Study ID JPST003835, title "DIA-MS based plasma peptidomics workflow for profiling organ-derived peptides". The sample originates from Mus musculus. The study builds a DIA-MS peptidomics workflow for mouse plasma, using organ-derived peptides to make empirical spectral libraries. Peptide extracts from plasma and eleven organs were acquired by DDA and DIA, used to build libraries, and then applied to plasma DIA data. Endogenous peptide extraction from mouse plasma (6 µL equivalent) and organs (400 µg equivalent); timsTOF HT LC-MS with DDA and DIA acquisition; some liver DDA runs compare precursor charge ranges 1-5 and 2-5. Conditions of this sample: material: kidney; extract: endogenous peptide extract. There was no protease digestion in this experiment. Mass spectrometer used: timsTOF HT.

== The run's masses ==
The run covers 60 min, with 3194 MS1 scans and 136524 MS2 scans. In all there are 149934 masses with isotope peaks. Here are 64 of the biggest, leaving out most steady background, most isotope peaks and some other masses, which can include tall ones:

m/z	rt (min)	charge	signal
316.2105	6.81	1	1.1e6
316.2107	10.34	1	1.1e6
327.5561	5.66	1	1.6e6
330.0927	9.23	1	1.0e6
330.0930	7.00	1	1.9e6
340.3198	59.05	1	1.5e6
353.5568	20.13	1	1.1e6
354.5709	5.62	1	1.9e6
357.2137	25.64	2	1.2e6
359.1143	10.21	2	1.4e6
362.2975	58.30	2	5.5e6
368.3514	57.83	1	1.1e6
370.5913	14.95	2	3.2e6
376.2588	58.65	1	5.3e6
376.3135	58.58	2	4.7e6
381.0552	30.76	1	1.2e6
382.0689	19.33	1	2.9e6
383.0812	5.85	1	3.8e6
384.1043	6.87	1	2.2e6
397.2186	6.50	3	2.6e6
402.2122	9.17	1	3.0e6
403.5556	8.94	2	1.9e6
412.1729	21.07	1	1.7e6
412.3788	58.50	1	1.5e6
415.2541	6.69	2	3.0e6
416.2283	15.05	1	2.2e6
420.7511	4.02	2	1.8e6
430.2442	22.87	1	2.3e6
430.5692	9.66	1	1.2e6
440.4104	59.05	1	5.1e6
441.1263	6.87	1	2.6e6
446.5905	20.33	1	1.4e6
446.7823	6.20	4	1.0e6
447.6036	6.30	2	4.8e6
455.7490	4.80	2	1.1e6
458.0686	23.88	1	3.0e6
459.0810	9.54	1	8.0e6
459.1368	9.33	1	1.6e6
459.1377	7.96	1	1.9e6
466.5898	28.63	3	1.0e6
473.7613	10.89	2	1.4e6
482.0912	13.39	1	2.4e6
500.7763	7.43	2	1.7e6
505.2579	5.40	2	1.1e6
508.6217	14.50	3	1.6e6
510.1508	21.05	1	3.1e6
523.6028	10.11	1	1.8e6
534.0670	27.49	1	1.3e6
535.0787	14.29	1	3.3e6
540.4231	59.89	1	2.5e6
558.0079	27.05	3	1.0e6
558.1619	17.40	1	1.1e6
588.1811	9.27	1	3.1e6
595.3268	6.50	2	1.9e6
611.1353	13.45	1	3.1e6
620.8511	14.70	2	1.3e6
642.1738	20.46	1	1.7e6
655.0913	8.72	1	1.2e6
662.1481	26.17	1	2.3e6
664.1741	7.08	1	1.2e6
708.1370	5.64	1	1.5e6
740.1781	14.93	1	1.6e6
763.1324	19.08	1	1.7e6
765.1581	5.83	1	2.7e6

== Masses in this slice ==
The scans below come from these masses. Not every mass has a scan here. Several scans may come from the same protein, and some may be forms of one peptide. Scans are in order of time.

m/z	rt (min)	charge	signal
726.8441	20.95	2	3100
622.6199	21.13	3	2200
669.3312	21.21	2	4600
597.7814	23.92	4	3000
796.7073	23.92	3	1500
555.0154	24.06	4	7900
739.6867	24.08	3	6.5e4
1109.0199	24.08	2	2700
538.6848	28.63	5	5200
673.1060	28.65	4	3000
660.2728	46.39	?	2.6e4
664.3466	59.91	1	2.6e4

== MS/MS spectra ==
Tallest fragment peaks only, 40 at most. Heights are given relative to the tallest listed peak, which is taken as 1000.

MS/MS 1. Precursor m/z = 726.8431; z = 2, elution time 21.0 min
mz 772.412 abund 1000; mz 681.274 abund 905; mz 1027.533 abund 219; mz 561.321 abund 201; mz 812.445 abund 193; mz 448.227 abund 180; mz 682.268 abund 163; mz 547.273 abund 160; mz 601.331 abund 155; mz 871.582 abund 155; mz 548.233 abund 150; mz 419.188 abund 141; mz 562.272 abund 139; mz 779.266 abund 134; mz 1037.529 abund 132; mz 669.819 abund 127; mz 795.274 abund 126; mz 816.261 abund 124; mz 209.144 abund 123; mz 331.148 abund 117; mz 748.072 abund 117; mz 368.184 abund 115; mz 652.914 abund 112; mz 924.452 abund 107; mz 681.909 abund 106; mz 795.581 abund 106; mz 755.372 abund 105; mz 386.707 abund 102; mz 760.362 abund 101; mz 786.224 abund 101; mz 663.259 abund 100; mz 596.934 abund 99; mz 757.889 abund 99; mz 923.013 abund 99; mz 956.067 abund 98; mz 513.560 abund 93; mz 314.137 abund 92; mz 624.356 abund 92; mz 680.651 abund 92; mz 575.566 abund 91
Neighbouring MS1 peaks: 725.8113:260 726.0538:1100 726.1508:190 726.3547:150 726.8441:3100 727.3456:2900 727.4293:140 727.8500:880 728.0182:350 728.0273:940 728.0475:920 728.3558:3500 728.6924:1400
Matches:
* NPHVNPLPTGYED [90%]
From: Cytochrome c oxidase subunit 6A1, mitochondrial (Cox6a1, P43024)
What each peak is:
mz 772.412 abund 1000 [b7]; mz 681.274 abund 905 [y6]; mz 1027.533 abund 219 [b10]; mz 561.321 abund 201 [?]; mz 812.445 abund 193 [?]; mz 448.227 abund 180 [b4]; mz 682.268 abund 163 [?]; mz 547.273 abund 160 [?]; mz 601.331 abund 155 [?]; mz 871.582 abund 155 [?]; mz 548.233 abund 150 [internal PTGYE]; mz 419.188 abund 141 [?]; mz 562.272 abund 139 [b5]; mz 779.266 abund 134 [?]; mz 1037.529 abund 132 [?]; mz 669.819 abund 127 [y12^2]; mz 795.274 abund 126 [?]; mz 816.261 abund 124 [?]; mz 209.144 abund 123 [?]; mz 331.148 abund 117 [b3-18]; mz 748.072 abund 117 [?]; mz 368.184 abund 115 [?]; mz 652.914 abund 112 [?]; mz 924.452 abund 107 [?]; mz 681.909 abund 106 [?]; mz 795.581 abund 106 [?]; mz 755.372 abund 105 [b7-17]; mz 386.707 abund 102 [b7^2]; mz 760.362 abund 101 [?]; mz 786.224 abund 101 [?]; mz 663.259 abund 100 [y6-18]; mz 596.934 abund 99 [?]; mz 757.889 abund 99 [?]; mz 923.013 abund 99 [?]; mz 956.067 abund 98 [?]; mz 513.560 abund 93 [?]; mz 314.137 abund 92 [?]; mz 624.356 abund 92 [?]; mz 680.651 abund 92 [?]; mz 575.566 abund 91 [?]

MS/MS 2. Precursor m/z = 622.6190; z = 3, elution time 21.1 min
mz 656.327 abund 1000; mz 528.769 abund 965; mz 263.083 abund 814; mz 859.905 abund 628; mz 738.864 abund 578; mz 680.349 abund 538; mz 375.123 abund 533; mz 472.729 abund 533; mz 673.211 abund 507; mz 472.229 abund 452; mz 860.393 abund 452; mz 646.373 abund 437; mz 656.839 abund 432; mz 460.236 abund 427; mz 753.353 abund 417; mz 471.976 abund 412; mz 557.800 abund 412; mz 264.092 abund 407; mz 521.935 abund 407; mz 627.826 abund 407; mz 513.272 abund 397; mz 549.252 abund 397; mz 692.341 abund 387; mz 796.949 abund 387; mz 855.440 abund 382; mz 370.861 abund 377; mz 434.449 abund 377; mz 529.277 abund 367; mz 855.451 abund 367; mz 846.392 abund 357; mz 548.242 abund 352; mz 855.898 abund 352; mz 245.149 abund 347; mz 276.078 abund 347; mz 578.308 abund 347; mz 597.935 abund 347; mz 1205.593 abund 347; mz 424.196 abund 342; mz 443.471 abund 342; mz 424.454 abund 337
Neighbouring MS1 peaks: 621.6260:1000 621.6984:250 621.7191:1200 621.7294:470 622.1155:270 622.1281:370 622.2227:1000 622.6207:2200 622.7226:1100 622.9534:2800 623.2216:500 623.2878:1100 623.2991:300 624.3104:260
Matches:
* FHNPHVNPLPTGYEDE [90%]
From: Cytochrome c oxidase subunit 6A1, mitochondrial (Cox6a1, P43024)
What each peak is:
mz 656.327 abund 1000 [b12^2]; mz 528.769 abund 965 [b9^2]; mz 263.083 abund 814 [y2]; mz 859.905 abund 628 [b15^2]; mz 738.864 abund 578 [?]; mz 680.349 abund 538 [?]; mz 375.123 abund 533 [?]; mz 472.729 abund 533 [b8^2 isotope]; mz 673.211 abund 507 [?]; mz 472.229 abund 452 [b8^2]; mz 860.393 abund 452 [?]; mz 646.373 abund 437 [?]; mz 656.839 abund 432 [?]; mz 460.236 abund 427 [?]; mz 753.353 abund 417 [?]; mz 471.976 abund 412 [?]; mz 557.800 abund 412 [?]; mz 264.092 abund 407 [?]; mz 521.935 abund 407 [?]; mz 627.826 abund 407 [b11^2]; mz 513.272 abund 397 [?]; mz 549.252 abund 397 [?]; mz 692.341 abund 387 [?]; mz 796.949 abund 387 [?]; mz 855.440 abund 382 [?]; mz 370.861 abund 377 [?]; mz 434.449 abund 377 [?]; mz 529.277 abund 367 [?]; mz 855.451 abund 367 [?]; mz 846.392 abund 357 [b7]; mz 548.242 abund 352 [?]; mz 855.898 abund 352 [?]; mz 245.149 abund 347 [?]; mz 276.078 abund 347 [?]; mz 578.308 abund 347 [?]; mz 597.935 abund 347 [?]; mz 1205.593 abund 347 [?]; mz 424.196 abund 342 [?]; mz 443.471 abund 342 [?]; mz 424.454 abund 337 [?]

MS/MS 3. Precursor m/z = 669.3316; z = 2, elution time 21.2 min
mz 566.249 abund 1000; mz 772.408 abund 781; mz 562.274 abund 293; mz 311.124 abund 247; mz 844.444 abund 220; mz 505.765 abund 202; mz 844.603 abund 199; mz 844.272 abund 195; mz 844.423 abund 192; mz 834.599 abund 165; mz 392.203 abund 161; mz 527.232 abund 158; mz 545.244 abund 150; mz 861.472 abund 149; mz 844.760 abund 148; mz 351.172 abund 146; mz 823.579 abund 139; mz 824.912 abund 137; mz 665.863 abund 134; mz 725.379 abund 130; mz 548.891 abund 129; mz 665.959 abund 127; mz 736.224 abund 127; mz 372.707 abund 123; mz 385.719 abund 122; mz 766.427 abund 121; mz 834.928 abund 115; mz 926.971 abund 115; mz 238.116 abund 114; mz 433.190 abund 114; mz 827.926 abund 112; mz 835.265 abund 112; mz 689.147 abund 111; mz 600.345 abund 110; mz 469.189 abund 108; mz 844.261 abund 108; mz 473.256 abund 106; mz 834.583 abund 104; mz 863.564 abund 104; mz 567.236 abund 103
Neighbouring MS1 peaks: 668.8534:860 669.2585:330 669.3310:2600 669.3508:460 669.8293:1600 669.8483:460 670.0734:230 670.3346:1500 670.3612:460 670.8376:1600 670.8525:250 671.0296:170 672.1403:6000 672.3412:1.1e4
Relative to scan 1, this peptide measures about 115.02 Da lighter. Recurring here: that scan's b5 and b7. Moved by the same mass: that scan's y6 to 566.249 (y5 here).
Matches:
* NPHVNPLPTGYE [90%]
From: Cytochrome c oxidase subunit 6A1, mitochondrial (Cox6a1, P43024) (or a close relative)
What each peak is:
mz 566.249 abund 1000 [y5]; mz 772.408 abund 781 [b7]; mz 562.274 abund 293 [b5]; mz 311.124 abund 247 [y2]; mz 844.444 abund 220 [?]; mz 505.765 abund 202 [b10-17^2]; mz 844.603 abund 199 [?]; mz 844.272 abund 195 [?]; mz 844.423 abund 192 [?]; mz 834.599 abund 165 [?]; mz 392.203 abund 161 [?]; mz 527.232 abund 158 [?]; mz 545.244 abund 150 [b5-17]; mz 861.472 abund 149 [?]; mz 844.760 abund 148 [?]; mz 351.172 abund 146 [?]; mz 823.579 abund 139 [?]; mz 824.912 abund 137 [?]; mz 665.863 abund 134 [?]; mz 725.379 abund 130 [?]; mz 548.891 abund 129 [?]; mz 665.959 abund 127 [?]; mz 736.224 abund 127 [?]; mz 372.707 abund 123 [?]; mz 385.719 abund 122 [?]; mz 766.427 abund 121 [?]; mz 834.928 abund 115 [?]; mz 926.971 abund 115 [?]; mz 238.116 abund 114 [?]; mz 433.190 abund 114 [?]; mz 827.926 abund 112 [?]; mz 835.265 abund 112 [?]; mz 689.147 abund 111 [?]; mz 600.345 abund 110 [?]; mz 469.189 abund 108 [y4]; mz 844.261 abund 108 [?]; mz 473.256 abund 106 [?]; mz 834.583 abund 104 [?]; mz 863.564 abund 104 [?]; mz 567.236 abund 103 [?]

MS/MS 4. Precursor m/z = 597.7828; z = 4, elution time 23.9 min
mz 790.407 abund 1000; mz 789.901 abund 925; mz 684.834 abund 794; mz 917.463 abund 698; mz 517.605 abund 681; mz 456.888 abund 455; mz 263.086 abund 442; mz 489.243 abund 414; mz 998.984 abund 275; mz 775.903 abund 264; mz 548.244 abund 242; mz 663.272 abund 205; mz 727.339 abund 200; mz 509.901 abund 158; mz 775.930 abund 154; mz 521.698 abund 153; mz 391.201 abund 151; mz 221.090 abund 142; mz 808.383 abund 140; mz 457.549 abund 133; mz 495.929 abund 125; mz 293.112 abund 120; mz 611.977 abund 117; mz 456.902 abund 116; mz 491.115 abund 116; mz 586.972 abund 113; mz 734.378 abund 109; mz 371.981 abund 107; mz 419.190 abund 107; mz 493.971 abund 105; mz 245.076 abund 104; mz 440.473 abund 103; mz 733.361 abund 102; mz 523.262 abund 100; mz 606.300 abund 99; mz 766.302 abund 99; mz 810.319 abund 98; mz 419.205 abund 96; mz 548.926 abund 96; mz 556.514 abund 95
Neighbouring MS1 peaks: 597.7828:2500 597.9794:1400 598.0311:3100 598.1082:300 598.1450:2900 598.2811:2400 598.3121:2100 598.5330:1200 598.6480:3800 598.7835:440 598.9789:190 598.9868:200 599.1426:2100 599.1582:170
Against scan 2, this peptide measures about 522.27 Da heavier. Shared peaks include that scan's y2. Shifted by that mass, divided by the ion's charge: scan 2's b8^2 to 733.361 (b13^2 here), b9^2 to 789.901 (b14^2 here), b12^2 to 917.463 (b17^2 here).
Matches:
* GNHTLFHNPHVNPLPTGYEDE [90%]
From: Cytochrome c oxidase subunit 6A1, mitochondrial (Cox6a1, P43024)
What each peak is:
mz 790.407 abund 1000 [b14^2 isotope]; mz 789.901 abund 925 [b14^2]; mz 684.834 abund 794 [b12^2]; mz 917.463 abund 698 [b17^2]; mz 517.605 abund 681 [?]; mz 456.888 abund 455 [b12^3]; mz 263.086 abund 442 [y2]; mz 489.243 abund 414 [b13^3]; mz 998.984 abund 275 [b18^2]; mz 775.903 abund 264 [?]; mz 548.244 abund 242 [?]; mz 663.272 abund 205 [?]; mz 727.339 abund 200 [?]; mz 509.901 abund 158 [?]; mz 775.930 abund 154 [?]; mz 521.698 abund 153 [?]; mz 391.201 abund 151 [?]; mz 221.090 abund 142 [internal GY]; mz 808.383 abund 140 [?]; mz 457.549 abund 133 [?]; mz 495.929 abund 125 [?]; mz 293.112 abund 120 [internal YE]; mz 611.977 abund 117 [b17^3]; mz 456.902 abund 116 [?]; mz 491.115 abund 116 [?]; mz 586.972 abund 113 [?]; mz 734.378 abund 109 [?]; mz 371.981 abund 107 [?]; mz 419.190 abund 107 [internal PTGY]; mz 493.971 abund 105 [?]; mz 245.076 abund 104 [y2-18]; mz 440.473 abund 103 [?]; mz 733.361 abund 102 [b13^2]; mz 523.262 abund 100 [b5]; mz 606.300 abund 99 [?]; mz 766.302 abund 99 [?]; mz 810.319 abund 98 [y7]; mz 419.205 abund 96 [?]; mz 548.926 abund 96 [?]; mz 556.514 abund 95 [?]

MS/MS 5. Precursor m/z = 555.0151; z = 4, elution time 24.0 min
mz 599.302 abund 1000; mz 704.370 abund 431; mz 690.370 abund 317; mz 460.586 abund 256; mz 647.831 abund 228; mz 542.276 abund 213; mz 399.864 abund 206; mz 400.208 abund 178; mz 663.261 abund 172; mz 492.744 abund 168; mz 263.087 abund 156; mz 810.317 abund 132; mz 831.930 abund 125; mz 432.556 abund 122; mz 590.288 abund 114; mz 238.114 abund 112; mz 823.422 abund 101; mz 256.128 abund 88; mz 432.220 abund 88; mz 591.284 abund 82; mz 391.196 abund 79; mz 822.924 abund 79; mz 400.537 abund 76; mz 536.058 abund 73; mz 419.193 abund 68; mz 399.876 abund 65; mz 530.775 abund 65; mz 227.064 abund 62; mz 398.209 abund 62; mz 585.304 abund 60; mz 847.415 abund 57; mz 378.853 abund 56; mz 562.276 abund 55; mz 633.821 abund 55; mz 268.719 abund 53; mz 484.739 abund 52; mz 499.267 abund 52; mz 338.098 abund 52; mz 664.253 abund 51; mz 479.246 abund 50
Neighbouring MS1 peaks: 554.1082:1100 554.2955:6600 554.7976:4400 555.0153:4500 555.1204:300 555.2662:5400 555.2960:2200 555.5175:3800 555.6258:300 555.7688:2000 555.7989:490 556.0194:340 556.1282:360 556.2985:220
Relative to scan 4, this peptide measures about 171.07 Da lighter. The peaks in common include scan 4's y2 and y7. Moved by the same mass, divided by the ion's charge: that scan's b12^2 to 599.302 (b10^2 here), b12^3 to 399.864 (b10^3 here), b13^2 to 647.831 (b11^2 here), b13^3 to 432.220 (b11^3 here), b14^2 to 704.370 (b12^2 here).
Matches:
* HTLFHNPHVNPLPTGYEDE [99%]
From: Cytochrome c oxidase subunit 6A1, mitochondrial (Cox6a1, P43024)
What each peak is:
mz 599.302 abund 1000 [b10^2]; mz 704.370 abund 431 [b12^2]; mz 690.370 abund 317 [?]; mz 460.586 abund 256 [?]; mz 647.831 abund 228 [b11^2]; mz 542.276 abund 213 [b9^2]; mz 399.864 abund 206 [b10^3]; mz 400.208 abund 178 [?]; mz 663.261 abund 172 [internal PTGYED]; mz 492.744 abund 168 [b8^2]; mz 263.087 abund 156 [y2]; mz 810.317 abund 132 [y7]; mz 831.930 abund 125 [b15^2]; mz 432.556 abund 122 [b11^3 isotope]; mz 590.288 abund 114 [b10-18^2]; mz 238.114 abund 112 [?]; mz 823.422 abund 101 [b15-17^2]; mz 256.128 abund 88 [internal PTG]; mz 432.220 abund 88 [b11^3]; mz 591.284 abund 82 [?]; mz 391.196 abund 79 [?]; mz 822.924 abund 79 [b15-18^2]; mz 400.537 abund 76 [?]; mz 536.058 abund 73 [?]; mz 419.193 abund 68 [internal PTGY]; mz 399.876 abund 65 [?]; mz 530.775 abund 65 [?]; mz 227.064 abund 62 [?]; mz 398.209 abund 62 [?]; mz 585.304 abund 60 [?]; mz 847.415 abund 57 [b7]; mz 378.853 abund 56 [?]; mz 562.276 abund 55 [?]; mz 633.821 abund 55 [?]; mz 268.719 abund 53 [?]; mz 484.739 abund 52 [?]; mz 499.267 abund 52 [b4]; mz 338.098 abund 52 [?]; mz 664.253 abund 51 [?]; mz 479.246 abund 50 [?]

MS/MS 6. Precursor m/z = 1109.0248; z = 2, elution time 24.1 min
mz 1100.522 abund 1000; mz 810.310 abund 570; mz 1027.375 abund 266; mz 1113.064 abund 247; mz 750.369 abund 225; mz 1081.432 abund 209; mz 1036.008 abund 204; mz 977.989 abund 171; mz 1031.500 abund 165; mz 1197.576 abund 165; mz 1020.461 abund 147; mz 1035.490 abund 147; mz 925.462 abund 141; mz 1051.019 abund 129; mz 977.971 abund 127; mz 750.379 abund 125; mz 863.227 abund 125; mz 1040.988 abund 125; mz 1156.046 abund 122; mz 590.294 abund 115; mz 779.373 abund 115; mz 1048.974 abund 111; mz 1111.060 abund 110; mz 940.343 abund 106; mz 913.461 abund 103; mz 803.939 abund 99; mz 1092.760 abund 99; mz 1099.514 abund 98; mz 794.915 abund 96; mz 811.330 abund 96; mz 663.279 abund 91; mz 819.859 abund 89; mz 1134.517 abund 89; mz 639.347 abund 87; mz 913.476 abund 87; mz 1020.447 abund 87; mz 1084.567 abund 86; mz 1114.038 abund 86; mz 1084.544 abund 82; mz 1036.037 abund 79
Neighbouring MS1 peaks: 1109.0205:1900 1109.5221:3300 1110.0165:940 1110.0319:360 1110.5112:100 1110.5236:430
Matches:
* HTLFHNPHVNPLPTGYEDE [90%]
From: Cytochrome c oxidase subunit 6A1, mitochondrial (Cox6a1, P43024)
What each peak is:
mz 1100.522 abund 1000 [p-17^2]; mz 810.310 abund 570 [y7]; mz 1027.375 abund 266 [?]; mz 1113.064 abund 247 [?]; mz 750.369 abund 225 [b6]; mz 1081.432 abund 209 [?]; mz 1036.008 abund 204 [?]; mz 977.989 abund 171 [b17^2]; mz 1031.500 abund 165 [y18-18^2]; mz 1197.576 abund 165 [b10]; mz 1020.461 abund 147 [?]; mz 1035.490 abund 147 [b18^2]; mz 925.462 abund 141 [?]; mz 1051.019 abund 129 [?]; mz 977.971 abund 127 [?]; mz 750.379 abund 125 [?]; mz 863.227 abund 125 [?]; mz 1040.988 abund 125 [?]; mz 1156.046 abund 122 [?]; mz 590.294 abund 115 [b10-18^2]; mz 779.373 abund 115 [?]; mz 1048.974 abund 111 [?]; mz 1111.060 abund 110 [?]; mz 940.343 abund 106 [?]; mz 913.461 abund 103 [b16^2]; mz 803.939 abund 99 [?]; mz 1092.760 abund 99 [?]; mz 1099.514 abund 98 [?]; mz 794.915 abund 96 [b14-17^2]; mz 811.330 abund 96 [?]; mz 663.279 abund 91 [?]; mz 819.859 abund 89 [?]; mz 1134.517 abund 89 [?]; mz 639.347 abund 87 [?]; mz 913.476 abund 87 [?]; mz 1020.447 abund 87 [y9]; mz 1084.567 abund 86 [?]; mz 1114.038 abund 86 [?]; mz 1084.544 abund 82 [?]; mz 1036.037 abund 79 [?]

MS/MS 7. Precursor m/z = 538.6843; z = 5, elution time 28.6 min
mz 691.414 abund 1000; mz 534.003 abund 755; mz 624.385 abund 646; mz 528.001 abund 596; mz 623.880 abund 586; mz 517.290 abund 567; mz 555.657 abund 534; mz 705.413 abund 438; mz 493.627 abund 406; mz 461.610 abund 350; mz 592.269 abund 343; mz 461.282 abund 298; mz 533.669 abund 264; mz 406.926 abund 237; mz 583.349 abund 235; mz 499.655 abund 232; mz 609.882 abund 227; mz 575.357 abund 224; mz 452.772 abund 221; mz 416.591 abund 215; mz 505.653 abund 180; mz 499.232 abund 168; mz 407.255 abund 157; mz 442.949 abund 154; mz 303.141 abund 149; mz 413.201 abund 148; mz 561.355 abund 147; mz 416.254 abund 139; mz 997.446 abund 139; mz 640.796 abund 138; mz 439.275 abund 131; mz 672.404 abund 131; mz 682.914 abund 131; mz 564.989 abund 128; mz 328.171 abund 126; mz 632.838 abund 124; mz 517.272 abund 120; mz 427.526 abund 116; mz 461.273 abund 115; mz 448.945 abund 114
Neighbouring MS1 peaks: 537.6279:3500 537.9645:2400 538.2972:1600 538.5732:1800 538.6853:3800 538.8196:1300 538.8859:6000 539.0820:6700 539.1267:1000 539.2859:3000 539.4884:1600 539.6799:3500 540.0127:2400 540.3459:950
Matches:
* YPHLRIRTKPFPWGDGNHTLFH [90%]
From: Cytochrome c oxidase subunit 6A1, mitochondrial (Cox6a1, P43024)
What each peak is:
mz 691.414 abund 1000 [?]; mz 534.003 abund 755 [?]; mz 624.385 abund 646 [?]; mz 528.001 abund 596 [?]; mz 623.880 abund 586 [?]; mz 517.290 abund 567 [?]; mz 555.657 abund 534 [?]; mz 705.413 abund 438 [b11^2]; mz 493.627 abund 406 [?]; mz 461.610 abund 350 [?]; mz 592.269 abund 343 [y10^2]; mz 461.282 abund 298 [?]; mz 533.669 abund 264 [?]; mz 406.926 abund 237 [?]; mz 583.349 abund 235 [b9^2]; mz 499.655 abund 232 [?]; mz 609.882 abund 227 [?]; mz 575.357 abund 224 [?]; mz 452.772 abund 221 [?]; mz 416.591 abund 215 [?]; mz 505.653 abund 180 [?]; mz 499.232 abund 168 [y9^2]; mz 407.255 abund 157 [?]; mz 442.949 abund 154 [?]; mz 303.141 abund 149 [y2]; mz 413.201 abund 148 [y7^2]; mz 561.355 abund 147 [?]; mz 416.254 abund 139 [?]; mz 997.446 abund 139 [y9]; mz 640.796 abund 138 [y11^2]; mz 439.275 abund 131 [?]; mz 672.404 abund 131 [?]; mz 682.914 abund 131 [?]; mz 564.989 abund 128 [b13^3]; mz 328.171 abund 126 [?]; mz 632.838 abund 124 [?]; mz 517.272 abund 120 [y4]; mz 427.526 abund 116 [y11^3]; mz 461.273 abund 115 [?]; mz 448.945 abund 114 [?]

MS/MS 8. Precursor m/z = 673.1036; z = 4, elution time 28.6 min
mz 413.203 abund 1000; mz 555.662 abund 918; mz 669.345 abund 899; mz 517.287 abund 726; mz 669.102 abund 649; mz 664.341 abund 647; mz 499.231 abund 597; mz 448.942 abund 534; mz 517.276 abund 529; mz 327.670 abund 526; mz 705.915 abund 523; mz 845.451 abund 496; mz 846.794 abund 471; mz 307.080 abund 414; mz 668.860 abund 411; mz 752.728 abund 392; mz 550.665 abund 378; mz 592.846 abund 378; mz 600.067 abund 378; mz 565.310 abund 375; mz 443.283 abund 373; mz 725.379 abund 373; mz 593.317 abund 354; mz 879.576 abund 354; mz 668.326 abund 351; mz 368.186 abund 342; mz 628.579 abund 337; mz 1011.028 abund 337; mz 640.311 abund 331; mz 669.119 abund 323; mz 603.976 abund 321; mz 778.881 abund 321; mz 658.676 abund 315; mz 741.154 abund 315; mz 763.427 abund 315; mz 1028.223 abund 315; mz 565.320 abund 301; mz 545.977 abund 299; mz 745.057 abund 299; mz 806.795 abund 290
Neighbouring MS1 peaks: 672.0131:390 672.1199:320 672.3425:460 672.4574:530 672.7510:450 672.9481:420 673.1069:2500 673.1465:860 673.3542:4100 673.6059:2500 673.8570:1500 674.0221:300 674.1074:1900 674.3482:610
The same neutral mass as scan 7, in a different charge state and at about the same time. Shared peaks include scan 7's y4, y7^2 and y9^2.
Matches:
* YPHLRIRTKPFPWGDGNHTLFH [60%]
* anything else [40%]
From: Cytochrome c oxidase subunit 6A1, mitochondrial (Cox6a1, P43024), if the peptide is right
What each peak is:
mz 413.203 abund 1000 [y7^2]; mz 555.662 abund 918 [?]; mz 669.345 abund 899 [?]; mz 517.287 abund 726 [?]; mz 669.102 abund 649 [?]; mz 664.341 abund 647 [?]; mz 499.231 abund 597 [y9^2]; mz 448.942 abund 534 [?]; mz 517.276 abund 529 [y4]; mz 327.670 abund 526 [y5^2]; mz 705.915 abund 523 [?]; mz 845.451 abund 496 [b21^3]; mz 846.794 abund 471 [?]; mz 307.080 abund 414 [?]; mz 668.860 abund 411 [?]; mz 752.728 abund 392 [?]; mz 550.665 abund 378 [?]; mz 592.846 abund 378 [?]; mz 600.067 abund 378 [?]; mz 565.310 abund 375 [?]; mz 443.283 abund 373 [?]; mz 725.379 abund 373 [?]; mz 593.317 abund 354 [?]; mz 879.576 abund 354 [?]; mz 668.326 abund 351 [?]; mz 368.186 abund 342 [?]; mz 628.579 abund 337 [?]; mz 1011.028 abund 337 [?]; mz 640.311 abund 331 [?]; mz 669.119 abund 323 [?]; mz 603.976 abund 321 [?]; mz 778.881 abund 321 [?]; mz 658.676 abund 315 [?]; mz 741.154 abund 315 [?]; mz 763.427 abund 315 [b6-17]; mz 1028.223 abund 315 [?]; mz 565.320 abund 301 [?]; mz 545.977 abund 299 [?]; mz 745.057 abund 299 [?]; mz 806.795 abund 290 [?]

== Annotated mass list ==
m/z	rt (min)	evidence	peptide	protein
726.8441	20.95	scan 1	NPHVNPLPTGYED	Cox6a1
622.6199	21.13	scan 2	FHNPHVNPLPTGYEDE	Cox6a1
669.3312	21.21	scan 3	NPHVNPLPTGYE	Cox6a1 (or a close relative)
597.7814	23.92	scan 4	GNHTLFHNPHVNPLPTGYEDE	Cox6a1
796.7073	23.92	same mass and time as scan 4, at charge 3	GNHTLFHNPHVNPLPTGYEDE	Cox6a1
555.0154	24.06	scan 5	HTLFHNPHVNPLPTGYEDE	Cox6a1
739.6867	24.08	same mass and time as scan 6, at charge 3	HTLFHNPHVNPLPTGYEDE	Cox6a1
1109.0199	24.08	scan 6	HTLFHNPHVNPLPTGYEDE	Cox6a1
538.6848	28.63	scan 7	YPHLRIRTKPFPWGDGNHTLFH	Cox6a1
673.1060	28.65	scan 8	YPHLRIRTKPFPWGDGNHTLFH (uncertain)	Cox6a1, if the peptide is right
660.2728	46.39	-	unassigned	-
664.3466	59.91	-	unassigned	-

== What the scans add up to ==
- Scans 1, 2, 3, 4, 5, 6 and 7: 6 peptides of Cytochrome c oxidase subunit 6A1, mitochondrial (Cox6a1, P43024). These scans cover residues 76-111 of its 111 residues. 1 of the peptides could also come from a close relative. Scan 8 may belong here too.